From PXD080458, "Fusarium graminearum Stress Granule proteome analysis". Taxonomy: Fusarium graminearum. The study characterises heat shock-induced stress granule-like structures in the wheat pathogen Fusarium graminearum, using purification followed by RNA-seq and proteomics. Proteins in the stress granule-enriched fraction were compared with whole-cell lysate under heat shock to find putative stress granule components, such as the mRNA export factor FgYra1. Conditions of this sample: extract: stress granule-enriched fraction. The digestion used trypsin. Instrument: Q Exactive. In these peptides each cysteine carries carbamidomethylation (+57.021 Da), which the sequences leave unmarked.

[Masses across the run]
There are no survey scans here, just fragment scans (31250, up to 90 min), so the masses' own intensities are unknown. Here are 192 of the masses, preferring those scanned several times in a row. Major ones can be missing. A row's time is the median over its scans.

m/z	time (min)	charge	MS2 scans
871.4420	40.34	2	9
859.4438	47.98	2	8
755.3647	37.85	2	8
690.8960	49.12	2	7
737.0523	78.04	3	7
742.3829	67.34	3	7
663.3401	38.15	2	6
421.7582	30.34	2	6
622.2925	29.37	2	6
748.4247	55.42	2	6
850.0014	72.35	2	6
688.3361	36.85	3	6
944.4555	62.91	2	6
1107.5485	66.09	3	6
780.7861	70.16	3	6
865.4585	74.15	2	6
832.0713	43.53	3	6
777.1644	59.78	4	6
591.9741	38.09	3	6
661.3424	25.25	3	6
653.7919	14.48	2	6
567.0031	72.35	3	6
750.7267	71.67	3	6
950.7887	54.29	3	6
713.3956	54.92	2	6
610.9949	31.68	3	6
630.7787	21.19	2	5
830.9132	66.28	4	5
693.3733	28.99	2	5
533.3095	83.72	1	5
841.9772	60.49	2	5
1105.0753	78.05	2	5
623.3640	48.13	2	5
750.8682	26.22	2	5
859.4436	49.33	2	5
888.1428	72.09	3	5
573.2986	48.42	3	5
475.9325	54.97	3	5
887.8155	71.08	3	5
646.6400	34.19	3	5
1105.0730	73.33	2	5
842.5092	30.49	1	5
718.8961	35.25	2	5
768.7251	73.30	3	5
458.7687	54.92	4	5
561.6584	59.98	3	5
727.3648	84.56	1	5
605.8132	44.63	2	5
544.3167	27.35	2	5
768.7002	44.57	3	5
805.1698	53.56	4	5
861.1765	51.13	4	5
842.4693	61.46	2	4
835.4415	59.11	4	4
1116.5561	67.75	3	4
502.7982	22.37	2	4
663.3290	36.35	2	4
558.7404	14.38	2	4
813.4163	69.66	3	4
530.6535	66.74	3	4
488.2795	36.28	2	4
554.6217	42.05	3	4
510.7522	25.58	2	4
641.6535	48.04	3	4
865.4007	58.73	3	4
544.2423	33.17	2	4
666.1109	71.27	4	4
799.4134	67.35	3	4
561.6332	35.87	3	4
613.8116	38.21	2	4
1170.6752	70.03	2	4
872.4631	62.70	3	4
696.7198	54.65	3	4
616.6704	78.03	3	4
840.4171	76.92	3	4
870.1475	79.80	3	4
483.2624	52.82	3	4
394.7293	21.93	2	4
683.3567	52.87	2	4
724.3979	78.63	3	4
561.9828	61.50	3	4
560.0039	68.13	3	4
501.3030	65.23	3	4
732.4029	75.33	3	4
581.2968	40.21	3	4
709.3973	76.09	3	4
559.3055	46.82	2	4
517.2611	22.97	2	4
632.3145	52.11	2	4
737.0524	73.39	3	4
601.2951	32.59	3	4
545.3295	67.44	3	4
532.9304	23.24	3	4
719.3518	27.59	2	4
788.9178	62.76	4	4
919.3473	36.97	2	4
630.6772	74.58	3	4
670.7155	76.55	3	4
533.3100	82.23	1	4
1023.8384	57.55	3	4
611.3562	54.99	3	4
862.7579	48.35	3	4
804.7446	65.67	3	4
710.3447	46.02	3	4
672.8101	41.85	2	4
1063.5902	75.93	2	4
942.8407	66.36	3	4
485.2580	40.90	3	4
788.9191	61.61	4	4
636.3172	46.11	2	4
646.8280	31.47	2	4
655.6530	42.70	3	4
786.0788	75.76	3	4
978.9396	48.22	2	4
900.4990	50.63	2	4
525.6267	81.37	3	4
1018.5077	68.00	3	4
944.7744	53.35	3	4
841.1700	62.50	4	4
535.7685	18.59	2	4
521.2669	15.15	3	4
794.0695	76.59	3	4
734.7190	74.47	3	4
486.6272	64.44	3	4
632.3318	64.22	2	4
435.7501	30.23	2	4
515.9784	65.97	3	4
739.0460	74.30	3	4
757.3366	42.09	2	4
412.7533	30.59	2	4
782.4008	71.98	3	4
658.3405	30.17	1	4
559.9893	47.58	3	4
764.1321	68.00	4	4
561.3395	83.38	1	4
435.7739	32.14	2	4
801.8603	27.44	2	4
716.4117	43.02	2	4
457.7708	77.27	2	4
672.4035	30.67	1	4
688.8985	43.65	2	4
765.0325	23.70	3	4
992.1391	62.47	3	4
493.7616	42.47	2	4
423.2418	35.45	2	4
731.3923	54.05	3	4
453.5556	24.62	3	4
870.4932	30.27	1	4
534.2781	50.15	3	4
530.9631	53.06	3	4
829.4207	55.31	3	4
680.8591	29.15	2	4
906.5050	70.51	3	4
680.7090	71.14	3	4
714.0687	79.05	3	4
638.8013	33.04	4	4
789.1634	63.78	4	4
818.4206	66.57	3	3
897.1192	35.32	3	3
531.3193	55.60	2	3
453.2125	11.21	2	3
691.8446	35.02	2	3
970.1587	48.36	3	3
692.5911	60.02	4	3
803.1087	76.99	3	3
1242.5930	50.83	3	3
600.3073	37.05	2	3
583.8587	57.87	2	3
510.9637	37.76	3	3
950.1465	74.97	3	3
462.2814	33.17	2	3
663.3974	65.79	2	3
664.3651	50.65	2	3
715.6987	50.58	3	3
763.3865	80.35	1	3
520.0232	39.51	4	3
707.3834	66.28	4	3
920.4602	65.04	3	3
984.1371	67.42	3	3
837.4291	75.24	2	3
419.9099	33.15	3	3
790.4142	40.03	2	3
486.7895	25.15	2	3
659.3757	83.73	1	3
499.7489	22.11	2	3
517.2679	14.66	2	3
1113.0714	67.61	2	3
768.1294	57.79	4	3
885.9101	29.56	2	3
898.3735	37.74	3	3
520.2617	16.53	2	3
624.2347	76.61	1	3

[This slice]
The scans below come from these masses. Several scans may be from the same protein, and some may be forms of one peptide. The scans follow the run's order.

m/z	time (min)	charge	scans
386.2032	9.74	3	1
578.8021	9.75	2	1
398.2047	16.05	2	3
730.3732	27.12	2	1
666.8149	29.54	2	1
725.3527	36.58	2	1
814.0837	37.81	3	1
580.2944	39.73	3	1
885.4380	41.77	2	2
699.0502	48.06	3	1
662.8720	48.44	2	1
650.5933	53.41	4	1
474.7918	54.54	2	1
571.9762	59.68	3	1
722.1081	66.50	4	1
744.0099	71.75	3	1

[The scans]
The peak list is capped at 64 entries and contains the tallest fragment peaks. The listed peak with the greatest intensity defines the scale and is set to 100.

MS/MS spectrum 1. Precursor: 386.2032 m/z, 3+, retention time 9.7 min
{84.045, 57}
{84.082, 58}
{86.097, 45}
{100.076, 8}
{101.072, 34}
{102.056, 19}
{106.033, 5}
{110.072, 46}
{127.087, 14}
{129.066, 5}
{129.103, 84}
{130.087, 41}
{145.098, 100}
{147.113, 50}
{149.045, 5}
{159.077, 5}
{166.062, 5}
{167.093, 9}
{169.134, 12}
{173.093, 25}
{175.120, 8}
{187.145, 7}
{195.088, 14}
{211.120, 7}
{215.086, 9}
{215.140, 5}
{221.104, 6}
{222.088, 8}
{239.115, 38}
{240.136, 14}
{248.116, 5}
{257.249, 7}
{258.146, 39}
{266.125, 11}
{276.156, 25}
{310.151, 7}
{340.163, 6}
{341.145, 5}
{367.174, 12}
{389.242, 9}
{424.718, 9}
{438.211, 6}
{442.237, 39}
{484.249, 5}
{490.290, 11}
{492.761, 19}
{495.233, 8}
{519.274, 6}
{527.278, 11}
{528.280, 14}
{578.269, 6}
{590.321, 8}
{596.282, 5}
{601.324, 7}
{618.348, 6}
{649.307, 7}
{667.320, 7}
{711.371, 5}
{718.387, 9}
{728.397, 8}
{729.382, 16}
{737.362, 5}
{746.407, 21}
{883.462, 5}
Peptide: TATHQQTIEK (99%)
Source protein: Probable kinetochore protein SPC25 (SPC25, Q4IMM0, Gibberella zeae)
Peak assignments:
{84.045, 57} <imm. E-H2O>
{84.082, 58} <imm. K-NH3>
{86.097, 45} <imm. L/I>
{100.076, 8} <n/a>
{101.072, 34} <imm. Q>
{102.056, 19} <imm. E>
{106.033, 5} <n/a>
{110.072, 46} <imm. H>
{127.087, 14} <n/a>
{129.066, 5} <n/a>
{129.103, 84} <y1-H2O>
{130.087, 41} <y1-NH3>
{145.098, 100} <a2>
{147.113, 50} <y1>
{149.045, 5} <n/a>
{159.077, 5} <n/a>
{166.062, 5} <n/a>
{167.093, 9} <n/a>
{169.134, 12} <n/a>
{173.093, 25} <b2>
{175.120, 8} <n/a>
{187.145, 7} <int(TI-CO)>
{195.088, 14} <n/a>
{211.120, 7} <int(TH-CO)>
{215.086, 9} <n/a>
{215.140, 5} <int(TI)>
{221.104, 6} <int(TH-H2O)>
{222.088, 8} <n/a>
{239.115, 38} <int(TH)>
{240.136, 14} <n/a>
{248.116, 5} <n/a>
{257.249, 7} <n/a>
{258.146, 39} <y2-H2O>
{266.125, 11} <int(HQ)>
{276.156, 25} <y2>
{310.151, 7} <int(ATH)>
{340.163, 6} <n/a>
{341.145, 5} <n/a>
{367.174, 12} <int(THQ)>
{389.242, 9} <y3>
{424.718, 9} <n/a>
{438.211, 6} <int(ATHQ)>
{442.237, 39} <y7(2+)>
{484.249, 5} <y8-NH3(2+)>
{490.290, 11} <y4>
{492.761, 19} <y8(2+)>
{495.233, 8} <int(THQQ)>
{519.274, 6} <y9-H2O(2+)>
{527.278, 11} <n/a>
{528.280, 14} <y9(2+)>
{578.269, 6} <n/a>
{590.321, 8} <n/a>
{596.282, 5} <n/a>
{601.324, 7} <y5-NH3>
{618.348, 6} <y5>
{649.307, 7} <b6-H2O>
{667.320, 7} <b6>
{711.371, 5} <n/a>
{718.387, 9} <n/a>
{728.397, 8} <y6-H2O>
{729.382, 16} <y6-NH3>
{737.362, 5} <n/a>
{746.407, 21} <y6>
{883.462, 5} <y7>

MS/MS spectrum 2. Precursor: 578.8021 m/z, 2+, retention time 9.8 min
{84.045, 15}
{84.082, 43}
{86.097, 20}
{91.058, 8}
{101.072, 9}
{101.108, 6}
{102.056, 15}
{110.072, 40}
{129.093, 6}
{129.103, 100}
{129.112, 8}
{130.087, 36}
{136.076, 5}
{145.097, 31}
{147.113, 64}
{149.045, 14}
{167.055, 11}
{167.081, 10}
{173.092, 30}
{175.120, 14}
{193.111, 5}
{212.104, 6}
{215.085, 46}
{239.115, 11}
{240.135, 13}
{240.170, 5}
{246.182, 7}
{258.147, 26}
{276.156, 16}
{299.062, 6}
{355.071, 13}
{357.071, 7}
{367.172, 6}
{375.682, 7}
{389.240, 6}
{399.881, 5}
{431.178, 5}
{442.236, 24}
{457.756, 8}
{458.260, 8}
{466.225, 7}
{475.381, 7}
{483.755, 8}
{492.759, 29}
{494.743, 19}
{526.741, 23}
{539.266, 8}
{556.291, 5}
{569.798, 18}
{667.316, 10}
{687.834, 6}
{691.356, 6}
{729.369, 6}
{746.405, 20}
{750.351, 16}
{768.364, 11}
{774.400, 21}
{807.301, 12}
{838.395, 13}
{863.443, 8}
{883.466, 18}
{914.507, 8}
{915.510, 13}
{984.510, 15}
The same neutral mass as scan 1, at another charge and at about the same time. The peaks in common include scan 1's b6, y1, y2, y3, y6, y7, y7(2+) and y8(2+).
Peptide: TATHQQTIEK (99%)
Source protein: Probable kinetochore protein SPC25 (SPC25, Q4IMM0, Gibberella zeae)
Peak assignments:
{84.045, 15} <imm. E-H2O>
{84.082, 43} <imm. K-NH3>
{86.097, 20} <imm. L/I>
{91.058, 8} <n/a>
{101.072, 9} <imm. Q>
{101.108, 6} <imm. K>
{102.056, 15} <imm. E>
{110.072, 40} <imm. H>
{129.093, 6} <n/a>
{129.103, 100} <y1-H2O>
{129.112, 8} <n/a>
{130.087, 36} <y1-NH3>
{136.076, 5} <n/a>
{145.097, 31} <a2>
{147.113, 64} <y1>
{149.045, 14} <n/a>
{167.055, 11} <n/a>
{167.081, 10} <n/a>
{173.092, 30} <b2>
{175.120, 14} <n/a>
{193.111, 5} <n/a>
{212.104, 6} <n/a>
{215.085, 46} <n/a>
{239.115, 11} <int(TH)>
{240.135, 13} <n/a>
{240.170, 5} <n/a>
{246.182, 7} <n/a>
{258.147, 26} <y2-H2O>
{276.156, 16} <y2>
{299.062, 6} <n/a>
{355.071, 13} <n/a>
{357.071, 7} <n/a>
{367.172, 6} <int(THQ)>
{375.682, 7} <b7-H2O(2+)>
{389.240, 6} <y3>
{399.881, 5} <n/a>
{431.178, 5} <n/a>
{442.236, 24} <y7(2+)>
{457.756, 8} <n/a>
{458.260, 8} <n/a>
{466.225, 7} <n/a>
{475.381, 7} <n/a>
{483.755, 8} <y8-H2O(2+)>
{492.759, 29} <y8(2+)>
{494.743, 19} <n/a>
{526.741, 23} <n/a>
{539.266, 8} <n/a>
{556.291, 5} <n/a>
{569.798, 18} <precursor-H2O(2+)>
{667.316, 10} <b6>
{687.834, 6} <n/a>
{691.356, 6} <n/a>
{729.369, 6} <n/a>
{746.405, 20} <y6>
{750.351, 16} <b7-H2O>
{768.364, 11} <b7>
{774.400, 21} <n/a>
{807.301, 12} <n/a>
{838.395, 13} <n/a>
{863.443, 8} <b8-H2O>
{883.466, 18} <y7>
{914.507, 8} <n/a>
{915.510, 13} <n/a>
{984.510, 15} <y8>

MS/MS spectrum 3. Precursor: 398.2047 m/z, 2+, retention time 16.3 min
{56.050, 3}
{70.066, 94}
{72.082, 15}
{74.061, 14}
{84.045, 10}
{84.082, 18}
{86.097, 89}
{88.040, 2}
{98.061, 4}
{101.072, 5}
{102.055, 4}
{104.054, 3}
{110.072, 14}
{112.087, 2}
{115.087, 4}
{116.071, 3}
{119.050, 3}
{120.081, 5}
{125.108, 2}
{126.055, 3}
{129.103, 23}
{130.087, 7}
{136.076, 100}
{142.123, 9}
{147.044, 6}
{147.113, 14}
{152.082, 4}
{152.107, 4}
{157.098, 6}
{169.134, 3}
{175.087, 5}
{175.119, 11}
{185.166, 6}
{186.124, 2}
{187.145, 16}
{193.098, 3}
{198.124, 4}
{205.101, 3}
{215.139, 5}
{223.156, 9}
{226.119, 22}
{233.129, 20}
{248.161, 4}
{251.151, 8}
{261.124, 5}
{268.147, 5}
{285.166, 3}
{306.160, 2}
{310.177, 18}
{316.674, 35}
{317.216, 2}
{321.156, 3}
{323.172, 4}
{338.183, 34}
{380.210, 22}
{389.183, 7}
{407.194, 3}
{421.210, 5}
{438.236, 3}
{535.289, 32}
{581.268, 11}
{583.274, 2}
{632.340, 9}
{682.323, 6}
Peptide: LTGADYR (95%)
Source protein: Kynurenine 3-monooxygenase (BNA4, A0A2H3FXR8, Gibberella zeae)
Peak assignments:
{56.050, 3} <n/a>
{70.066, 94} <n/a>
{72.082, 15} <n/a>
{74.061, 14} <imm. T>
{84.045, 10} <n/a>
{84.082, 18} <n/a>
{86.097, 89} <imm. L/I>
{88.040, 2} <imm. D>
{98.061, 4} <n/a>
{101.072, 5} <n/a>
{102.055, 4} <n/a>
{104.054, 3} <n/a>
{110.072, 14} <n/a>
{112.087, 2} <imm. R-NH3>
{115.087, 4} <n/a>
{116.071, 3} <n/a>
{119.050, 3} <n/a>
{120.081, 5} <n/a>
{125.108, 2} <n/a>
{126.055, 3} <n/a>
{129.103, 23} <n/a>
{130.087, 7} <n/a>
{136.076, 100} <imm. Y>
{142.123, 9} <n/a>
{147.044, 6} <n/a>
{147.113, 14} <n/a>
{152.082, 4} <n/a>
{152.107, 4} <n/a>
{157.098, 6} <n/a>
{169.134, 3} <n/a>
{175.087, 5} <n/a>
{175.119, 11} <y1>
{185.166, 6} <n/a>
{186.124, 2} <n/a>
{187.145, 16} <a2>
{193.098, 3} <n/a>
{198.124, 4} <n/a>
{205.101, 3} <n/a>
{215.139, 5} <b2>
{223.156, 9} <n/a>
{226.119, 22} <n/a>
{233.129, 20} <n/a>
{248.161, 4} <n/a>
{251.151, 8} <n/a>
{261.124, 5} <n/a>
{268.147, 5} <n/a>
{285.166, 3} <n/a>
{306.160, 2} <n/a>
{310.177, 18} <n/a>
{316.674, 35} <n/a>
{317.216, 2} <n/a>
{321.156, 3} <y2-NH3>
{323.172, 4} <n/a>
{338.183, 34} <y2>
{380.210, 22} <n/a>
{389.183, 7} <n/a>
{407.194, 3} <n/a>
{421.210, 5} <n/a>
{438.236, 3} <n/a>
{535.289, 32} <n/a>
{581.268, 11} <y5>
{583.274, 2} <n/a>
{632.340, 9} <n/a>
{682.323, 6} <y6>

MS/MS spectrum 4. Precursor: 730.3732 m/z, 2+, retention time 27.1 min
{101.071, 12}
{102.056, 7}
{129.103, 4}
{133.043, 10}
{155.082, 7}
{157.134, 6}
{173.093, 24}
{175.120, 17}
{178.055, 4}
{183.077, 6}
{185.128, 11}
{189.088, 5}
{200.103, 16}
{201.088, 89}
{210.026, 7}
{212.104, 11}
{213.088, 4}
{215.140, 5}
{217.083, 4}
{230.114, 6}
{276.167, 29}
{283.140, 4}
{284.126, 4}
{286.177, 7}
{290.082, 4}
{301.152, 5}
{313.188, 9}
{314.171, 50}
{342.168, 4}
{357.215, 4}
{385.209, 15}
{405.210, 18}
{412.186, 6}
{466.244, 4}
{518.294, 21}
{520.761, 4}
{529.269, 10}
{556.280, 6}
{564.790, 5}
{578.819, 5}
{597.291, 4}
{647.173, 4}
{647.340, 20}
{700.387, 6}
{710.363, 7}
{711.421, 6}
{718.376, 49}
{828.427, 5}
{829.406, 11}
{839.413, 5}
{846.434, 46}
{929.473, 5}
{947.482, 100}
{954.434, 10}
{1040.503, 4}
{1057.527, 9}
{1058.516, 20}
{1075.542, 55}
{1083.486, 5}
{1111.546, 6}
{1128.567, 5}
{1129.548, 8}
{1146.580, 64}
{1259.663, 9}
Peptide: AEIAQTQAEIETR (99%)
Source protein: Probable kinetochore protein SPC25 (SPC25, Q4IMM0, Gibberella zeae)
Peak assignments:
{101.071, 12} <imm. Q>
{102.056, 7} <imm. E>
{129.103, 4} <n/a>
{133.043, 10} <n/a>
{155.082, 7} <n/a>
{157.134, 6} <int(IA-CO)>
{173.093, 24} <a2>
{175.120, 17} <y1>
{178.055, 4} <n/a>
{183.077, 6} <b2-H2O>
{185.128, 11} <int(IA)>
{189.088, 5} <n/a>
{200.103, 16} <int(AQ)>
{201.088, 89} <b2>
{210.026, 7} <n/a>
{212.104, 11} <int(QT-H2O)>
{213.088, 4} <n/a>
{215.140, 5} <n/a>
{217.083, 4} <n/a>
{230.114, 6} <int(QT)>
{276.167, 29} <y2>
{283.140, 4} <int(AQT-H2O)>
{284.126, 4} <n/a>
{286.177, 7} <a3>
{290.082, 4} <n/a>
{301.152, 5} <int(AQT)>
{313.188, 9} <int(IAQ)>
{314.171, 50} <b3>
{342.168, 4} <n/a>
{357.215, 4} <a4>
{385.209, 15} <b4>
{405.210, 18} <y3>
{412.186, 6} <n/a>
{466.244, 4} <n/a>
{518.294, 21} <y4>
{520.761, 4} <n/a>
{529.269, 10} <y9-H2O(2+)>
{556.280, 6} <n/a>
{564.790, 5} <y10-H2O(2+)>
{578.819, 5} <n/a>
{597.291, 4} <b6-NH3>
{647.173, 4} <n/a>
{647.340, 20} <y5>
{700.387, 6} <n/a>
{710.363, 7} <n/a>
{711.421, 6} <n/a>
{718.376, 49} <y6>
{828.427, 5} <y7-H2O>
{829.406, 11} <y7-NH3>
{839.413, 5} <n/a>
{846.434, 46} <y7>
{929.473, 5} <y8-H2O>
{947.482, 100} <y8>
{954.434, 10} <n/a>
{1040.503, 4} <n/a>
{1057.527, 9} <y9-H2O>
{1058.516, 20} <y9-NH3>
{1075.542, 55} <y9>
{1083.486, 5} <n/a>
{1111.546, 6} <n/a>
{1128.567, 5} <y10-H2O>
{1129.548, 8} <y10-NH3>
{1146.580, 64} <y10>
{1259.663, 9} <y11>

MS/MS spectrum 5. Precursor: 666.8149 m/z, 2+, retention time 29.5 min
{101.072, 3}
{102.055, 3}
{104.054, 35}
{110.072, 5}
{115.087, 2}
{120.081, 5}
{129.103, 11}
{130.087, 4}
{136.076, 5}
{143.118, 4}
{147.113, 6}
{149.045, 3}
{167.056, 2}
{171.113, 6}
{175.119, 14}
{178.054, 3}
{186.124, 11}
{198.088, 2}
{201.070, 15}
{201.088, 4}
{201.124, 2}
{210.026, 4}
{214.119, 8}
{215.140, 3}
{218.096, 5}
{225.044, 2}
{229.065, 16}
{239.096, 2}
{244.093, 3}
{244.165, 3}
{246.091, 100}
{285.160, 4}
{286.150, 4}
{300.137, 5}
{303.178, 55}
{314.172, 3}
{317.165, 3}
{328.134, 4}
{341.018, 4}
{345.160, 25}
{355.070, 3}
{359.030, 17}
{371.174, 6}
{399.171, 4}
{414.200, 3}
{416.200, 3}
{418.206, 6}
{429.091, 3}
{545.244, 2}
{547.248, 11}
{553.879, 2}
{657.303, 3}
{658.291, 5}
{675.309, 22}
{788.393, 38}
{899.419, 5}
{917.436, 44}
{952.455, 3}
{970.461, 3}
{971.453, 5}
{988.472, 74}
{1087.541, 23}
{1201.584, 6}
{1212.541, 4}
Peptide: MNVAELQEDQR (99%)
Source protein: Probable kinetochore protein SPC25 (SPC25, Q4IMM0, Gibberella zeae)
Peak assignments:
{101.072, 3} <imm. Q>
{102.055, 3} <imm. E>
{104.054, 35} <imm. M>
{110.072, 5} <n/a>
{115.087, 2} <n/a>
{120.081, 5} <n/a>
{129.103, 11} <n/a>
{130.087, 4} <n/a>
{136.076, 5} <n/a>
{143.118, 4} <int(VA-CO)>
{147.113, 6} <n/a>
{149.045, 3} <n/a>
{167.056, 2} <n/a>
{171.113, 6} <int(VA)>
{175.119, 14} <y1>
{178.054, 3} <n/a>
{186.124, 11} <int(NV-CO)>
{198.088, 2} <n/a>
{201.070, 15} <n/a>
{201.088, 4} <int(AE)>
{201.124, 2} <n/a>
{210.026, 4} <n/a>
{214.119, 8} <int(NV)>
{215.140, 3} <n/a>
{218.096, 5} <a2>
{225.044, 2} <n/a>
{229.065, 16} <b2-NH3>
{239.096, 2} <n/a>
{244.093, 3} <int(DQ)>
{244.165, 3} <n/a>
{246.091, 100} <b2>
{285.160, 4} <n/a>
{286.150, 4} <y2-NH3>
{300.137, 5} <n/a>
{303.178, 55} <y2>
{314.172, 3} <int(AEL)>
{317.165, 3} <a3>
{328.134, 4} <b3-NH3>
{341.018, 4} <n/a>
{345.160, 25} <b3>
{355.070, 3} <n/a>
{359.030, 17} <n/a>
{371.174, 6} <n/a>
{399.171, 4} <b4-NH3>
{414.200, 3} <int(NVAE)>
{416.200, 3} <b4>
{418.206, 6} <y3>
{429.091, 3} <n/a>
{545.244, 2} <b5>
{547.248, 11} <y4>
{553.879, 2} <n/a>
{657.303, 3} <y5-H2O>
{658.291, 5} <n/a>
{675.309, 22} <y5>
{788.393, 38} <y6>
{899.419, 5} <y7-H2O>
{917.436, 44} <y7>
{952.455, 3} <n/a>
{970.461, 3} <y8-H2O>
{971.453, 5} <y8-NH3>
{988.472, 74} <y8>
{1087.541, 23} <y9>
{1201.584, 6} <y10>
{1212.541, 4} <n/a>

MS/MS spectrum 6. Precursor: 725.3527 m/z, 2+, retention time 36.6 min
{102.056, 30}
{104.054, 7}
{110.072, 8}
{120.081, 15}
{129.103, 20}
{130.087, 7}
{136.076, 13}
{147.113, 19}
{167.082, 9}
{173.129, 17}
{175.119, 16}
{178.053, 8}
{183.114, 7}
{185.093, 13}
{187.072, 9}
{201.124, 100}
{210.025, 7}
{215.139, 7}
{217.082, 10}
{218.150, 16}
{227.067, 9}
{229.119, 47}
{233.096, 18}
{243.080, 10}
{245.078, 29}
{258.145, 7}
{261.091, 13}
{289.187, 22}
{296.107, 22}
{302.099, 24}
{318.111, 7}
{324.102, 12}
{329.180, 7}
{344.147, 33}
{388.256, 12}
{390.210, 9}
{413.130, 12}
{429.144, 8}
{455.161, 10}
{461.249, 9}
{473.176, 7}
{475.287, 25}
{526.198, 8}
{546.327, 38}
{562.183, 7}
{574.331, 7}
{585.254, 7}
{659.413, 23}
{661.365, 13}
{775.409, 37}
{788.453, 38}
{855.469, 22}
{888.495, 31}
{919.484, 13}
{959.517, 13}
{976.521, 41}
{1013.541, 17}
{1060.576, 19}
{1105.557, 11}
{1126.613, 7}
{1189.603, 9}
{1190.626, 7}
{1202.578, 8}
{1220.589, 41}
Peptide: EMETAINSLASQR (99%)
Source protein: Probable kinetochore protein SPC25 (SPC25, Q4IMM0, Gibberella zeae)
Peak assignments:
{102.056, 30} <a1>
{104.054, 7} <imm. M>
{110.072, 8} <n/a>
{120.081, 15} <n/a>
{129.103, 20} <n/a>
{130.087, 7} <n/a>
{136.076, 13} <n/a>
{147.113, 19} <n/a>
{167.082, 9} <n/a>
{173.129, 17} <n/a>
{175.119, 16} <y1>
{178.053, 8} <n/a>
{183.114, 7} <n/a>
{185.093, 13} <n/a>
{187.072, 9} <n/a>
{201.124, 100} <n/a>
{210.025, 7} <n/a>
{215.139, 7} <n/a>
{217.082, 10} <n/a>
{218.150, 16} <n/a>
{227.067, 9} <n/a>
{229.119, 47} <n/a>
{233.096, 18} <a2>
{243.080, 10} <b2-H2O>
{245.078, 29} <n/a>
{258.145, 7} <n/a>
{261.091, 13} <b2>
{289.187, 22} <n/a>
{296.107, 22} <n/a>
{302.099, 24} <n/a>
{318.111, 7} <n/a>
{324.102, 12} <n/a>
{329.180, 7} <n/a>
{344.147, 33} <n/a>
{388.256, 12} <n/a>
{390.210, 9} <y3>
{413.130, 12} <n/a>
{429.144, 8} <n/a>
{455.161, 10} <n/a>
{461.249, 9} <y4>
{473.176, 7} <b4-H2O>
{475.287, 25} <n/a>
{526.198, 8} <n/a>
{546.327, 38} <n/a>
{562.183, 7} <n/a>
{574.331, 7} <y5>
{585.254, 7} <n/a>
{659.413, 23} <n/a>
{661.365, 13} <y6>
{775.409, 37} <y7>
{788.453, 38} <n/a>
{855.469, 22} <n/a>
{888.495, 31} <y8>
{919.484, 13} <n/a>
{959.517, 13} <y9>
{976.521, 41} <n/a>
{1013.541, 17} <n/a>
{1060.576, 19} <y10>
{1105.557, 11} <n/a>
{1126.613, 7} <n/a>
{1189.603, 9} <n/a>
{1190.626, 7} <n/a>
{1202.578, 8} <n/a>
{1220.589, 41} <n/a>
Probable second peptide in the scan: VEDEGMEIASVAAK (2+, m/z 724.85): 147.113 is y1; 218.150 is y2; 229.119 is b2; 289.187 is y3; 344.147 is b3; 388.256 is y4; 475.287 is y5; 546.327 is y6; 659.413 is y7; 788.453 is y8; 976.521 is y10; 1105.557 is y11; 1220.589 is y12

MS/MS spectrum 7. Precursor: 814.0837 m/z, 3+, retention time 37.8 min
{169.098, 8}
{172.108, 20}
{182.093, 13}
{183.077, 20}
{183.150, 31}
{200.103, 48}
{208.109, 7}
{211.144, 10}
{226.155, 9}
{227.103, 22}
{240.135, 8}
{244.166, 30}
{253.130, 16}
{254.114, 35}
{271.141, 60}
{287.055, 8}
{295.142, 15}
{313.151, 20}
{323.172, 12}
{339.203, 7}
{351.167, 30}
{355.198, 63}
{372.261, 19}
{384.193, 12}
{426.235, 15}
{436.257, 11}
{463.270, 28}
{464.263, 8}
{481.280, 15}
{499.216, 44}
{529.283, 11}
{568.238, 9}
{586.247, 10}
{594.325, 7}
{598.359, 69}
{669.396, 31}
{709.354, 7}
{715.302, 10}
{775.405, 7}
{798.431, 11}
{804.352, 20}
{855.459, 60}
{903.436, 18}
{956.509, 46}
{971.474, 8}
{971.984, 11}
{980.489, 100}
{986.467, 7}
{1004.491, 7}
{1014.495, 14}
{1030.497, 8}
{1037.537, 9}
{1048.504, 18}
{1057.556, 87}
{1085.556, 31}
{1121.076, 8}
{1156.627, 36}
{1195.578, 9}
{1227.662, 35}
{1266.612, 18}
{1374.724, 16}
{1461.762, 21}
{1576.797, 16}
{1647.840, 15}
Peptide: QAAPLPSQADSFAVTTGEAPEKPK (99%)
Source protein: FHA domain-containing protein (FUG_LOCUS244999, A0A2H3G2I0, Gibberella zeae)
Peak assignments:
{169.098, 8} <int(AP)>
{172.108, 20} <a2>
{182.093, 13} <b2-H2O>
{183.077, 20} <b2-NH3>
{183.150, 31} <int(PL-CO)>
{200.103, 48} <b2>
{208.109, 7} <n/a>
{211.144, 10} <int(PL)>
{226.155, 9} <y2-H2O>
{227.103, 22} <int(PE)>
{240.135, 8} <int(AAP)>
{244.166, 30} <y2>
{253.130, 16} <b3-H2O>
{254.114, 35} <b3-NH3>
{271.141, 60} <b3>
{287.055, 8} <n/a>
{295.142, 15} <int(PSQ-H2O)>
{313.151, 20} <int(PSQ)>
{323.172, 12} <n/a>
{339.203, 7} <n/a>
{351.167, 30} <b4-NH3>
{355.198, 63} <int(PEK)>
{372.261, 19} <y3>
{384.193, 12} <n/a>
{426.235, 15} <int(LPSQ)>
{436.257, 11} <n/a>
{463.270, 28} <b5-H2O>
{464.263, 8} <n/a>
{481.280, 15} <b5>
{499.216, 44} <int(PSQAD)>
{529.283, 11} <y10(2+)>
{568.238, 9} <n/a>
{586.247, 10} <int(PSQADS)>
{594.325, 7} <int(PLPSQA)>
{598.359, 69} <y5>
{669.396, 31} <y6>
{709.354, 7} <n/a>
{715.302, 10} <n/a>
{775.405, 7} <b8-H2O>
{798.431, 11} <y7>
{804.352, 20} <n/a>
{855.459, 60} <y8>
{903.436, 18} <n/a>
{956.509, 46} <y9>
{971.474, 8} <y19-H2O(2+)>
{971.984, 11} <y19-NH3(2+)>
{980.489, 100} <y19(2+)>
{986.467, 7} <n/a>
{1004.491, 7} <n/a>
{1014.495, 14} <n/a>
{1030.497, 8} <n/a>
{1037.537, 9} <n/a>
{1048.504, 18} <b11-H2O>
{1057.556, 87} <y10>
{1085.556, 31} <y21(2+)>
{1121.076, 8} <y22(2+)>
{1156.627, 36} <y11>
{1195.578, 9} <b12-H2O>
{1227.662, 35} <y12>
{1266.612, 18} <b13-H2O>
{1374.724, 16} <y13>
{1461.762, 21} <y14>
{1576.797, 16} <y15>
{1647.840, 15} <y16>

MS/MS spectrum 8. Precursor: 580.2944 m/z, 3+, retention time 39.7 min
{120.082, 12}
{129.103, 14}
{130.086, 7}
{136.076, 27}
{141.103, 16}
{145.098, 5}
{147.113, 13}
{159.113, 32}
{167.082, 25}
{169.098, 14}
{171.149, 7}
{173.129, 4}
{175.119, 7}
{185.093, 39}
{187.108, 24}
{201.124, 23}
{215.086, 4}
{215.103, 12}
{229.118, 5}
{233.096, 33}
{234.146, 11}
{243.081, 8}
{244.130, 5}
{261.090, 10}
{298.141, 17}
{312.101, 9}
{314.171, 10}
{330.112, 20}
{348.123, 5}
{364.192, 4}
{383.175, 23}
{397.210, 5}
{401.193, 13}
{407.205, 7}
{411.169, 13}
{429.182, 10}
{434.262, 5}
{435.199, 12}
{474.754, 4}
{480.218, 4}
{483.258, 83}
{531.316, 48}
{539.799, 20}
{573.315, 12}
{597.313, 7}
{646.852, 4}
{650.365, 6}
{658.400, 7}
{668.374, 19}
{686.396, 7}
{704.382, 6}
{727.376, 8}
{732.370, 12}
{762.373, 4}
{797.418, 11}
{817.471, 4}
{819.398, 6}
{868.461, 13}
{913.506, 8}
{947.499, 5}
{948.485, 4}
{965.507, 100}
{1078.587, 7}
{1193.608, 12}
Peptide: EMSVVDLPAEHPSISK (99%)
Source protein: FHA domain-containing protein (FUG_LOCUS244999, A0A2H3G2I0, Gibberella zeae)
Peak assignments:
{120.082, 12} <n/a>
{129.103, 14} <y1-H2O>
{130.086, 7} <y1-NH3>
{136.076, 27} <n/a>
{141.103, 16} <int(PA-CO)>
{145.098, 5} <n/a>
{147.113, 13} <y1>
{159.113, 32} <int(SV-CO)>
{167.082, 25} <int(PS-H2O)>
{169.098, 14} <int(PA)>
{171.149, 7} <n/a>
{173.129, 4} <int(SI-CO)>
{175.119, 7} <n/a>
{185.093, 39} <int(PS)>
{187.108, 24} <int(SV)>
{201.124, 23} <int(SI)>
{215.086, 4} <n/a>
{215.103, 12} <int(VD)>
{229.118, 5} <int(DL)>
{233.096, 33} <a2>
{234.146, 11} <y2>
{243.081, 8} <b2-H2O>
{244.130, 5} <n/a>
{261.090, 10} <b2>
{298.141, 17} <int(PAE)>
{312.101, 9} <n/a>
{314.171, 10} <int(VVD)>
{330.112, 20} <b3-H2O>
{348.123, 5} <b3>
{364.192, 4} <n/a>
{383.175, 23} <n/a>
{397.210, 5} <int(DLPA)>
{401.193, 13} <n/a>
{407.205, 7} <n/a>
{411.169, 13} <n/a>
{429.182, 10} <b4-H2O>
{434.262, 5} <y4>
{435.199, 12} <int(PAEH)>
{474.754, 4} <n/a>
{480.218, 4} <n/a>
{483.258, 83} <y9(2+)>
{531.316, 48} <y5>
{539.799, 20} <y10(2+)>
{573.315, 12} <n/a>
{597.313, 7} <y11(2+)>
{646.852, 4} <y12(2+)>
{650.365, 6} <y6-H2O>
{658.400, 7} <n/a>
{668.374, 19} <y6>
{686.396, 7} <n/a>
{704.382, 6} <n/a>
{727.376, 8} <n/a>
{732.370, 12} <n/a>
{762.373, 4} <n/a>
{797.418, 11} <y7>
{817.471, 4} <n/a>
{819.398, 6} <n/a>
{868.461, 13} <y8>
{913.506, 8} <n/a>
{947.499, 5} <y9-H2O>
{948.485, 4} <y9-NH3>
{965.507, 100} <y9>
{1078.587, 7} <y10>
{1193.608, 12} <y11>

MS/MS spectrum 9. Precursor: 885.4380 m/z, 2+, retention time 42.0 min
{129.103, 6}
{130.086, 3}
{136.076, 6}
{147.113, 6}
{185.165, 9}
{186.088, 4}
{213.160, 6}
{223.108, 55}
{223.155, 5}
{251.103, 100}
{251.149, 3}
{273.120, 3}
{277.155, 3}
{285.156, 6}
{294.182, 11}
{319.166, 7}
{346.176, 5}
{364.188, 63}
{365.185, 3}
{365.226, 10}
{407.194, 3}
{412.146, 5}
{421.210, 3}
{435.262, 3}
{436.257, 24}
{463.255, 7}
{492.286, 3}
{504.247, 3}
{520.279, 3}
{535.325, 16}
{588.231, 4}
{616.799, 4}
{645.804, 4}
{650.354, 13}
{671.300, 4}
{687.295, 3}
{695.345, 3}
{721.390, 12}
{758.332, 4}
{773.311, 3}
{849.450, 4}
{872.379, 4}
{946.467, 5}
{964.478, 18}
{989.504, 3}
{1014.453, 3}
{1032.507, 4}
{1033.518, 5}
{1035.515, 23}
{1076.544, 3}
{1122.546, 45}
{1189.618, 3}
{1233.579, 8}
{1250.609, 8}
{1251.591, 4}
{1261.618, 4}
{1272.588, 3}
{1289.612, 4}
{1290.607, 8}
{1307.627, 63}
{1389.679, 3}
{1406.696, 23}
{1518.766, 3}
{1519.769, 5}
Peptide: unknown

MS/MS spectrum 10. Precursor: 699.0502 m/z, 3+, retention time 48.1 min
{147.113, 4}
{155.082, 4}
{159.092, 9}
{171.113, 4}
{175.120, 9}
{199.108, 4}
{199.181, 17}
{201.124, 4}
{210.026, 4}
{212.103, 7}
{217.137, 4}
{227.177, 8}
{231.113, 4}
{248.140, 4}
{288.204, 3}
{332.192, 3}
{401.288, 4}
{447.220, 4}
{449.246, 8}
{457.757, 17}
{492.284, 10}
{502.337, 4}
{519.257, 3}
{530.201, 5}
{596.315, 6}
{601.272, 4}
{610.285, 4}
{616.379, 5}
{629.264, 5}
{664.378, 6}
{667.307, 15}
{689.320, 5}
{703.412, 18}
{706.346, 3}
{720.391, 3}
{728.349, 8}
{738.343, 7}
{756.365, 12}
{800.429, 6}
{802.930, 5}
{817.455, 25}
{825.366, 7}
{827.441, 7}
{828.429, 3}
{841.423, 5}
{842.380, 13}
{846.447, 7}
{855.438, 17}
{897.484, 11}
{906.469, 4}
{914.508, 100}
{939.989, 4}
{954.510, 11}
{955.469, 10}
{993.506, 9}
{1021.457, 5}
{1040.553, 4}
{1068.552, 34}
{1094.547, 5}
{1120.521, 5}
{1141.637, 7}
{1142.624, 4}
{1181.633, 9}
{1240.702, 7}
Peptide: ILNYDHVVNIPNSNTILR (99%)
Source protein: RmlD-like substrate binding domain-containing protein (FUG_LOCUS114653, A0A4E9E5Q1, Gibberella zeae)
Peak assignments:
{147.113, 4} <n/a>
{155.082, 4} <n/a>
{159.092, 9} <n/a>
{171.113, 4} <n/a>
{175.120, 9} <y1>
{199.108, 4} <n/a>
{199.181, 17} <a2>
{201.124, 4} <n/a>
{210.026, 4} <n/a>
{212.103, 7} <int(PN)>
{217.137, 4} <n/a>
{227.177, 8} <b2>
{231.113, 4} <n/a>
{248.140, 4} <n/a>
{288.204, 3} <y2>
{332.192, 3} <n/a>
{401.288, 4} <y3>
{447.220, 4} <n/a>
{449.246, 8} <y8-NH3(2+)>
{457.757, 17} <y8(2+)>
{492.284, 10} <n/a>
{502.337, 4} <y4>
{519.257, 3} <n/a>
{530.201, 5} <int(NYDH)>
{596.315, 6} <n/a>
{601.272, 4} <n/a>
{610.285, 4} <n/a>
{616.379, 5} <y5>
{629.264, 5} <n/a>
{664.378, 6} <n/a>
{667.307, 15} <n/a>
{689.320, 5} <n/a>
{703.412, 18} <y6>
{706.346, 3} <n/a>
{720.391, 3} <n/a>
{728.349, 8} <n/a>
{738.343, 7} <n/a>
{756.365, 12} <b6>
{800.429, 6} <y7-NH3>
{802.930, 5} <n/a>
{817.455, 25} <y7>
{825.366, 7} <n/a>
{827.441, 7} <a7>
{828.429, 3} <n/a>
{841.423, 5} <n/a>
{842.380, 13} <n/a>
{846.447, 7} <n/a>
{855.438, 17} <b7>
{897.484, 11} <y8-NH3>
{906.469, 4} <n/a>
{914.508, 100} <y8>
{939.989, 4} <n/a>
{954.510, 11} <b8>
{955.469, 10} <n/a>
{993.506, 9} <n/a>
{1021.457, 5} <n/a>
{1040.553, 4} <a9>
{1068.552, 34} <b9>
{1094.547, 5} <n/a>
{1120.521, 5} <n/a>
{1141.637, 7} <y10>
{1142.624, 4} <n/a>
{1181.633, 9} <b10>
{1240.702, 7} <y11>

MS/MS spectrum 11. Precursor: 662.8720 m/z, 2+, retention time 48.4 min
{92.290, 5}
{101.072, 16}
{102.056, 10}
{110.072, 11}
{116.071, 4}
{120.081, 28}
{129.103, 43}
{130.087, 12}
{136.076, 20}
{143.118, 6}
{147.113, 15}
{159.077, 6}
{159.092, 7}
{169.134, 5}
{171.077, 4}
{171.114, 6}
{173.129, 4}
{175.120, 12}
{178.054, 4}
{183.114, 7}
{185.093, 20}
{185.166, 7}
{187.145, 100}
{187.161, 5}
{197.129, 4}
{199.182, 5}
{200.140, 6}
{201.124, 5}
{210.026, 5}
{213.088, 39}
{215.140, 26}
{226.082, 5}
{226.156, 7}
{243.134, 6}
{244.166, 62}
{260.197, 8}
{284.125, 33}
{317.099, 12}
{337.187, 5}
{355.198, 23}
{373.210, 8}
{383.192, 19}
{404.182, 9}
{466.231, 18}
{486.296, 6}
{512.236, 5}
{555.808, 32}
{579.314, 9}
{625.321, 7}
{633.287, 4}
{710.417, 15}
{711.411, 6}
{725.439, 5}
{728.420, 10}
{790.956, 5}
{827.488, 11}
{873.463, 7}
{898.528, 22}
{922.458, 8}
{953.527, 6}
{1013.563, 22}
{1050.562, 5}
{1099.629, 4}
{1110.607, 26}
Peptide: no peptide assigned

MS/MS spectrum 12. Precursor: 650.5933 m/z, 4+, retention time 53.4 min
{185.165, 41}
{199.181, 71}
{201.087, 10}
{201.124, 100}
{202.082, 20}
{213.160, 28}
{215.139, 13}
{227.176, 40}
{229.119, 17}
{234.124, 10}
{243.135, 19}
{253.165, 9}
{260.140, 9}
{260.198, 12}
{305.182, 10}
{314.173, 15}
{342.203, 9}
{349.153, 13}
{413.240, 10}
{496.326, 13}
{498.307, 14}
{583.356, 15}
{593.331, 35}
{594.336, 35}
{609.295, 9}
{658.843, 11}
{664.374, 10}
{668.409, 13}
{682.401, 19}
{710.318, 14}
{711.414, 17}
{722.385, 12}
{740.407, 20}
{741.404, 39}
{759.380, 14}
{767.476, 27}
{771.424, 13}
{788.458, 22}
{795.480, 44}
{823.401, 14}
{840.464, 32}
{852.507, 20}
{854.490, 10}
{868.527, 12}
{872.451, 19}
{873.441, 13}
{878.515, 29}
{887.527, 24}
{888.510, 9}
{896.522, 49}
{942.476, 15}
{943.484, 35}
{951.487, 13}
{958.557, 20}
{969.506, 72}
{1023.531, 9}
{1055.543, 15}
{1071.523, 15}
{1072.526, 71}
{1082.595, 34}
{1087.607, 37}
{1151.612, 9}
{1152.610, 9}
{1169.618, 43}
Peptide: DIIRPSLTWSNFSIEEQSHVIK (99%)
Source protein: RmlD-like substrate binding domain-containing protein (FUG_LOCUS114653, A0A4E9E5Q1, Gibberella zeae)
Peak assignments:
{185.165, 41} <n/a>
{199.181, 71} <n/a>
{201.087, 10} <n/a>
{201.124, 100} <a2>
{202.082, 20} <n/a>
{213.160, 28} <n/a>
{215.139, 13} <n/a>
{227.176, 40} <n/a>
{229.119, 17} <b2>
{234.124, 10} <n/a>
{243.135, 19} <n/a>
{253.165, 9} <n/a>
{260.140, 9} <n/a>
{260.198, 12} <y2>
{305.182, 10} <n/a>
{314.173, 15} <n/a>
{342.203, 9} <b3>
{349.153, 13} <int(SNF)>
{413.240, 10} <n/a>
{496.326, 13} <y4>
{498.307, 14} <b4>
{583.356, 15} <y5>
{593.331, 35} <n/a>
{594.336, 35} <n/a>
{609.295, 9} <n/a>
{658.843, 11} <y11(2+)>
{664.374, 10} <b6-H2O>
{668.409, 13} <n/a>
{682.401, 19} <b6>
{710.318, 14} <n/a>
{711.414, 17} <y6>
{722.385, 12} <n/a>
{740.407, 20} <n/a>
{741.404, 39} <n/a>
{759.380, 14} <b13(2+)>
{767.476, 27} <a7>
{771.424, 13} <n/a>
{788.458, 22} <n/a>
{795.480, 44} <b7>
{823.401, 14} <n/a>
{840.464, 32} <y7>
{852.507, 20} <n/a>
{854.490, 10} <n/a>
{868.527, 12} <a8>
{872.451, 19} <n/a>
{873.441, 13} <n/a>
{878.515, 29} <b8-H2O>
{887.527, 24} <n/a>
{888.510, 9} <n/a>
{896.522, 49} <b8>
{942.476, 15} <n/a>
{943.484, 35} <n/a>
{951.487, 13} <y8-H2O>
{958.557, 20} <n/a>
{969.506, 72} <y8>
{1023.531, 9} <n/a>
{1055.543, 15} <n/a>
{1071.523, 15} <n/a>
{1072.526, 71} <n/a>
{1082.595, 34} <b9>
{1087.607, 37} <n/a>
{1151.612, 9} <b10-H2O>
{1152.610, 9} <b10-NH3>
{1169.618, 43} <b10>

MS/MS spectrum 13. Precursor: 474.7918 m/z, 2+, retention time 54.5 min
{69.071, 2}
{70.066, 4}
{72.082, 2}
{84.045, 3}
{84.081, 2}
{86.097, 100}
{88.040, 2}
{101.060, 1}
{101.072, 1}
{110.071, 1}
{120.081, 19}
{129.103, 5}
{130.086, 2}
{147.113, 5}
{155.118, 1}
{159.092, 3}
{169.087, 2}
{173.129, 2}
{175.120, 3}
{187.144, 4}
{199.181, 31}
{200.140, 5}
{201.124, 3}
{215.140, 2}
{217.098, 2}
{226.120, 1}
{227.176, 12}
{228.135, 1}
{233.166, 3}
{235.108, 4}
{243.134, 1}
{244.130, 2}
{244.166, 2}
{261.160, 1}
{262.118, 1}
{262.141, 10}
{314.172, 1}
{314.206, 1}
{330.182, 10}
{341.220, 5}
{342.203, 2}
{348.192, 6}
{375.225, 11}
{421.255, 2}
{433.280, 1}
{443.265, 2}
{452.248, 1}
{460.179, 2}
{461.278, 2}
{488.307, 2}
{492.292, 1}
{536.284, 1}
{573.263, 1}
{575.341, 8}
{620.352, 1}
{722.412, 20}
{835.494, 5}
Peptide: ILFSILDK (99%)
Source protein: Kynurenine 3-monooxygenase (BNA4, A0A2H3FXR8, Gibberella zeae)
Peak assignments:
{69.071, 2} <n/a>
{70.066, 4} <n/a>
{72.082, 2} <n/a>
{84.045, 3} <n/a>
{84.081, 2} <imm. K-NH3>
{86.097, 100} <imm. L/I>
{88.040, 2} <imm. D>
{101.060, 1} <n/a>
{101.072, 1} <n/a>
{110.071, 1} <n/a>
{120.081, 19} <imm. F>
{129.103, 5} <y1-H2O>
{130.086, 2} <y1-NH3>
{147.113, 5} <y1>
{155.118, 1} <n/a>
{159.092, 3} <n/a>
{169.087, 2} <n/a>
{173.129, 2} <int(SI-CO)>
{175.120, 3} <n/a>
{187.144, 4} <n/a>
{199.181, 31} <a2>
{200.140, 5} <n/a>
{201.124, 3} <int(SI)>
{215.140, 2} <n/a>
{217.098, 2} <int(FS-H2O)>
{226.120, 1} <n/a>
{227.176, 12} <b2>
{228.135, 1} <n/a>
{233.166, 3} <int(LF-CO)>
{235.108, 4} <int(FS)>
{243.134, 1} <n/a>
{244.130, 2} <y2-H2O>
{244.166, 2} <n/a>
{261.160, 1} <int(LF)>
{262.118, 1} <n/a>
{262.141, 10} <y2>
{314.172, 1} <n/a>
{314.206, 1} <int(SIL)>
{330.182, 10} <int(LFS-H2O)>
{341.220, 5} <n/a>
{342.203, 2} <int(ILD)>
{348.192, 6} <int(LFS)>
{375.225, 11} <y3>
{421.255, 2} <n/a>
{433.280, 1} <a4>
{443.265, 2} <b4-H2O>
{452.248, 1} <n/a>
{460.179, 2} <n/a>
{461.278, 2} <b4>
{488.307, 2} <y4>
{492.292, 1} <n/a>
{536.284, 1} <n/a>
{573.263, 1} <n/a>
{575.341, 8} <y5>
{620.352, 1} <n/a>
{722.412, 20} <y6>
{835.494, 5} <y7>

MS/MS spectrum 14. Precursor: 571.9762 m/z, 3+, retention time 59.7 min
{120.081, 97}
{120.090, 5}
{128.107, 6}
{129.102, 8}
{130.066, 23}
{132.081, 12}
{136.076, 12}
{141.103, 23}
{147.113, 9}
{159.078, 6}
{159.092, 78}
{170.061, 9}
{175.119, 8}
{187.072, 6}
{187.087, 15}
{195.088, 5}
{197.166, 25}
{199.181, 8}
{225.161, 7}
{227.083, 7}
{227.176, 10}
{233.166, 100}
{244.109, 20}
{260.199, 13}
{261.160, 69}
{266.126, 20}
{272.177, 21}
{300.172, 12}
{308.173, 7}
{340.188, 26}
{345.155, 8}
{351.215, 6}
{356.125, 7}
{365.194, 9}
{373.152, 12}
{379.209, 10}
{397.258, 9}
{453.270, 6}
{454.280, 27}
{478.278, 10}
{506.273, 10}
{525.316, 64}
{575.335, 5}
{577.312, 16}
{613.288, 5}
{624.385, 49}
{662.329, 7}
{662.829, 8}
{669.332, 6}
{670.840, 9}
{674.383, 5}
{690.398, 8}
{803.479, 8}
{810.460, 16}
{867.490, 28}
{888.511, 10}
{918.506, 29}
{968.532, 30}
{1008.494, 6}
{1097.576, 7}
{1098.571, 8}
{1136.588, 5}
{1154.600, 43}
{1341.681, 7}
Peptide: FLIWGETGWVAGHLK (99%)
Source protein: RmlD-like substrate binding domain-containing protein (FUG_LOCUS114653, A0A4E9E5Q1, Gibberella zeae)
Peak assignments:
{120.081, 97} <imm. F>
{120.090, 5} <n/a>
{128.107, 6} <n/a>
{129.102, 8} <y1-H2O>
{130.066, 23} <n/a>
{132.081, 12} <n/a>
{136.076, 12} <n/a>
{141.103, 23} <n/a>
{147.113, 9} <y1>
{159.078, 6} <int(TG)>
{159.092, 78} <imm. W>
{170.061, 9} <n/a>
{175.119, 8} <n/a>
{187.072, 6} <int(GE)>
{187.087, 15} <n/a>
{195.088, 5} <int(GH)>
{197.166, 25} <n/a>
{199.181, 8} <int(LI-CO)>
{225.161, 7} <n/a>
{227.083, 7} <n/a>
{227.176, 10} <int(LI)>
{233.166, 100} <a2>
{244.109, 20} <int(WG)>
{260.199, 13} <y2>
{261.160, 69} <b2>
{266.126, 20} <int(AGH)>
{272.177, 21} <int(IW-CO)>
{300.172, 12} <int(IW)>
{308.173, 7} <int(GHL)>
{340.188, 26} <n/a>
{345.155, 8} <int(TGW)>
{351.215, 6} <n/a>
{356.125, 7} <n/a>
{365.194, 9} <int(VAGH)>
{373.152, 12} <int(WGE)>
{379.209, 10} <int(AGHL)>
{397.258, 9} <y3>
{453.270, 6} <n/a>
{454.280, 27} <y4>
{478.278, 10} <n/a>
{506.273, 10} <n/a>
{525.316, 64} <y5>
{575.335, 5} <n/a>
{577.312, 16} <n/a>
{613.288, 5} <n/a>
{624.385, 49} <y6>
{662.329, 7} <y12-NH3(2+)>
{662.829, 8} <y12-NH3(2+) M+1>
{669.332, 6} <n/a>
{670.840, 9} <y12(2+)>
{674.383, 5} <n/a>
{690.398, 8} <n/a>
{803.479, 8} <n/a>
{810.460, 16} <y7>
{867.490, 28} <y8>
{888.511, 10} <n/a>
{918.506, 29} <n/a>
{968.532, 30} <y9>
{1008.494, 6} <n/a>
{1097.576, 7} <y10>
{1098.571, 8} <y10 M+1>
{1136.588, 5} <y11-H2O>
{1154.600, 43} <y11>
{1341.681, 7} <n/a>

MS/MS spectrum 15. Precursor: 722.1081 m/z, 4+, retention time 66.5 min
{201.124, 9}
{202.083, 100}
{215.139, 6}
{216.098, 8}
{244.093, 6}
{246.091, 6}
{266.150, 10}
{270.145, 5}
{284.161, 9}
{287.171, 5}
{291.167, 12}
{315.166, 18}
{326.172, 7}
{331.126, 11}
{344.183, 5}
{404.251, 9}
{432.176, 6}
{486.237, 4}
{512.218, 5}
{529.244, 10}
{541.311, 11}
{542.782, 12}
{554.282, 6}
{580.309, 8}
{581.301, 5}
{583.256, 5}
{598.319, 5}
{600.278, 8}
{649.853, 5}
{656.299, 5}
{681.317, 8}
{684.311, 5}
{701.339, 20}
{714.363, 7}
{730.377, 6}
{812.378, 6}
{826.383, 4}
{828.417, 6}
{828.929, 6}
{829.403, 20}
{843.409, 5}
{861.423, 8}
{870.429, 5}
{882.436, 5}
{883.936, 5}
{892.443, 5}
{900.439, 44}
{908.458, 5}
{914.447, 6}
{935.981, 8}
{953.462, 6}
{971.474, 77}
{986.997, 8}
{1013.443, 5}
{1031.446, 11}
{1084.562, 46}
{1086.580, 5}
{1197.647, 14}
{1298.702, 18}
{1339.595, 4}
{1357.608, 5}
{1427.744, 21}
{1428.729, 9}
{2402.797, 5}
Peptide: unknown

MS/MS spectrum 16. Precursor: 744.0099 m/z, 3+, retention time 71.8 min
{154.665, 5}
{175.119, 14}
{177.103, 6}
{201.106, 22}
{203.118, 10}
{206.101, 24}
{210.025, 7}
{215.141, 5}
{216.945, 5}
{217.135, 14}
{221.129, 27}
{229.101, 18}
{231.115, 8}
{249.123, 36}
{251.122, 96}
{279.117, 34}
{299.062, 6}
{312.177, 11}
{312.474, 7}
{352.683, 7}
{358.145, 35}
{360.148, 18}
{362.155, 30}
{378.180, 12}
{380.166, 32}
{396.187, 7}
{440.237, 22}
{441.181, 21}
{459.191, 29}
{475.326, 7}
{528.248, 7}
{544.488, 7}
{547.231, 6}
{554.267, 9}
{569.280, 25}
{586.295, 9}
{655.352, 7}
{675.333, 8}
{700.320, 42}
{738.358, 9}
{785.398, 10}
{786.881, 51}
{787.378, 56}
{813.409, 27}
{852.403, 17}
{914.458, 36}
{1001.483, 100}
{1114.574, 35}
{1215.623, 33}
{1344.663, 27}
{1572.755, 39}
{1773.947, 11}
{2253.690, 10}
Peptide: MFTFMPMETISTLMEQHR (99%)
Source protein: Tyrosine--tRNA ligase (FUG_LOCUS541873, A0A2H3H9G0, Gibberella zeae)
Peak assignments:
{154.665, 5} <n/a>
{175.119, 14} <y1>
{177.103, 6} <n/a>
{201.106, 22} <int(MP-CO)>
{203.118, 10} <n/a>
{206.101, 24} <n/a>
{210.025, 7} <n/a>
{215.141, 5} <int(TI)>
{216.945, 5} <n/a>
{217.135, 14} <n/a>
{221.129, 27} <int(FT-CO)>
{229.101, 18} <int(MP)>
{231.115, 8} <int(FT-H2O)>
{249.123, 36} <int(FT)>
{251.122, 96} <a2>
{279.117, 34} <b2>
{299.062, 6} <n/a>
{312.177, 11} <y2>
{312.474, 7} <n/a>
{352.683, 7} <n/a>
{358.145, 35} <int(PME)>
{360.148, 18} <n/a>
{362.155, 30} <b3-H2O>
{378.180, 12} <n/a>
{380.166, 32} <b3>
{396.187, 7} <n/a>
{440.237, 22} <y3>
{441.181, 21} <n/a>
{459.191, 29} <int(PMET)>
{475.326, 7} <n/a>
{528.248, 7} <n/a>
{544.488, 7} <n/a>
{547.231, 6} <n/a>
{554.267, 9} <n/a>
{569.280, 25} <y4>
{586.295, 9} <n/a>
{655.352, 7} <n/a>
{675.333, 8} <n/a>
{700.320, 42} <y5>
{738.358, 9} <y12(2+)>
{785.398, 10} <n/a>
{786.881, 51} <y13(2+)>
{787.378, 56} <y13(2+) M+1>
{813.409, 27} <y6>
{852.403, 17} <y14(2+)>
{914.458, 36} <y7>
{1001.483, 100} <y8>
{1114.574, 35} <y9>
{1215.623, 33} <y10>
{1344.663, 27} <y11>
{1572.755, 39} <y13>
{1773.947, 11} <n/a>
{2253.690, 10} <n/a>

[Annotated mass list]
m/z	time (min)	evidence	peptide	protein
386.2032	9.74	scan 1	TATHQQTIEK	SPC25
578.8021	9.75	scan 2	TATHQQTIEK	SPC25
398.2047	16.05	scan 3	LTGADYR	BNA4
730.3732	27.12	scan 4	AEIAQTQAEIETR	SPC25
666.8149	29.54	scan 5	MNVAELQEDQR	SPC25
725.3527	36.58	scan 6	EMETAINSLASQR	SPC25
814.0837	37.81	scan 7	QAAPLPSQADSFAVTTGEAPEKPK	FHA domain-containing protein (A0A2H3G2I0)
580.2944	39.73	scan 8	EMSVVDLPAEHPSISK	FHA domain-containing protein (A0A2H3G2I0)
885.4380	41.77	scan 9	unknown	-
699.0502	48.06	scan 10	ILNYDHVVNIPNSNTILR	RmlD-like substrate binding domain-containing protein (A0A4E9E5Q1)
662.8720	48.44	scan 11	unknown	-
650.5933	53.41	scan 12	DIIRPSLTWSNFSIEEQSHVIK	RmlD-like substrate binding domain-containing protein (A0A4E9E5Q1)
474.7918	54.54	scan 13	ILFSILDK	BNA4
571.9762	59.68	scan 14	FLIWGETGWVAGHLK	RmlD-like substrate binding domain-containing protein (A0A4E9E5Q1)
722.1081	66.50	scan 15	unknown	-
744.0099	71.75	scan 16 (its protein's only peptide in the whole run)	MFTFMPMETISTLMEQHR	Tyrosine--tRNA ligase (A0A2H3H9G0) (rests on one peptide)

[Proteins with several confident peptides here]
- Scans 1, 2, 4, 5 and 6: 4 peptides of Probable kinetochore protein SPC25 (SPC25, Q4IMM0, Gibberella zeae). These scans cover residues 69-79, 92-101, 108-120 and 132-144 of its 257 residues.
- Scans 3 and 13: 2 peptides of Kynurenine 3-monooxygenase (BNA4, A0A2H3FXR8, Gibberella zeae). These scans cover residues 142-148 and 349-356 of its 503 residues.
- Scans 7 and 8: 2 peptides of FHA domain-containing protein (FUG_LOCUS244999, A0A2H3G2I0, Gibberella zeae). These scans cover residues 113-136 and 208-223 of its 297 residues.
- Scans 10, 12 and 14: 3 peptides of RmlD-like substrate binding domain-containing protein (FUG_LOCUS114653, A0A4E9E5Q1, Gibberella zeae). These scans cover residues 300-314, 467-484 and 521-542 of its 937 residues.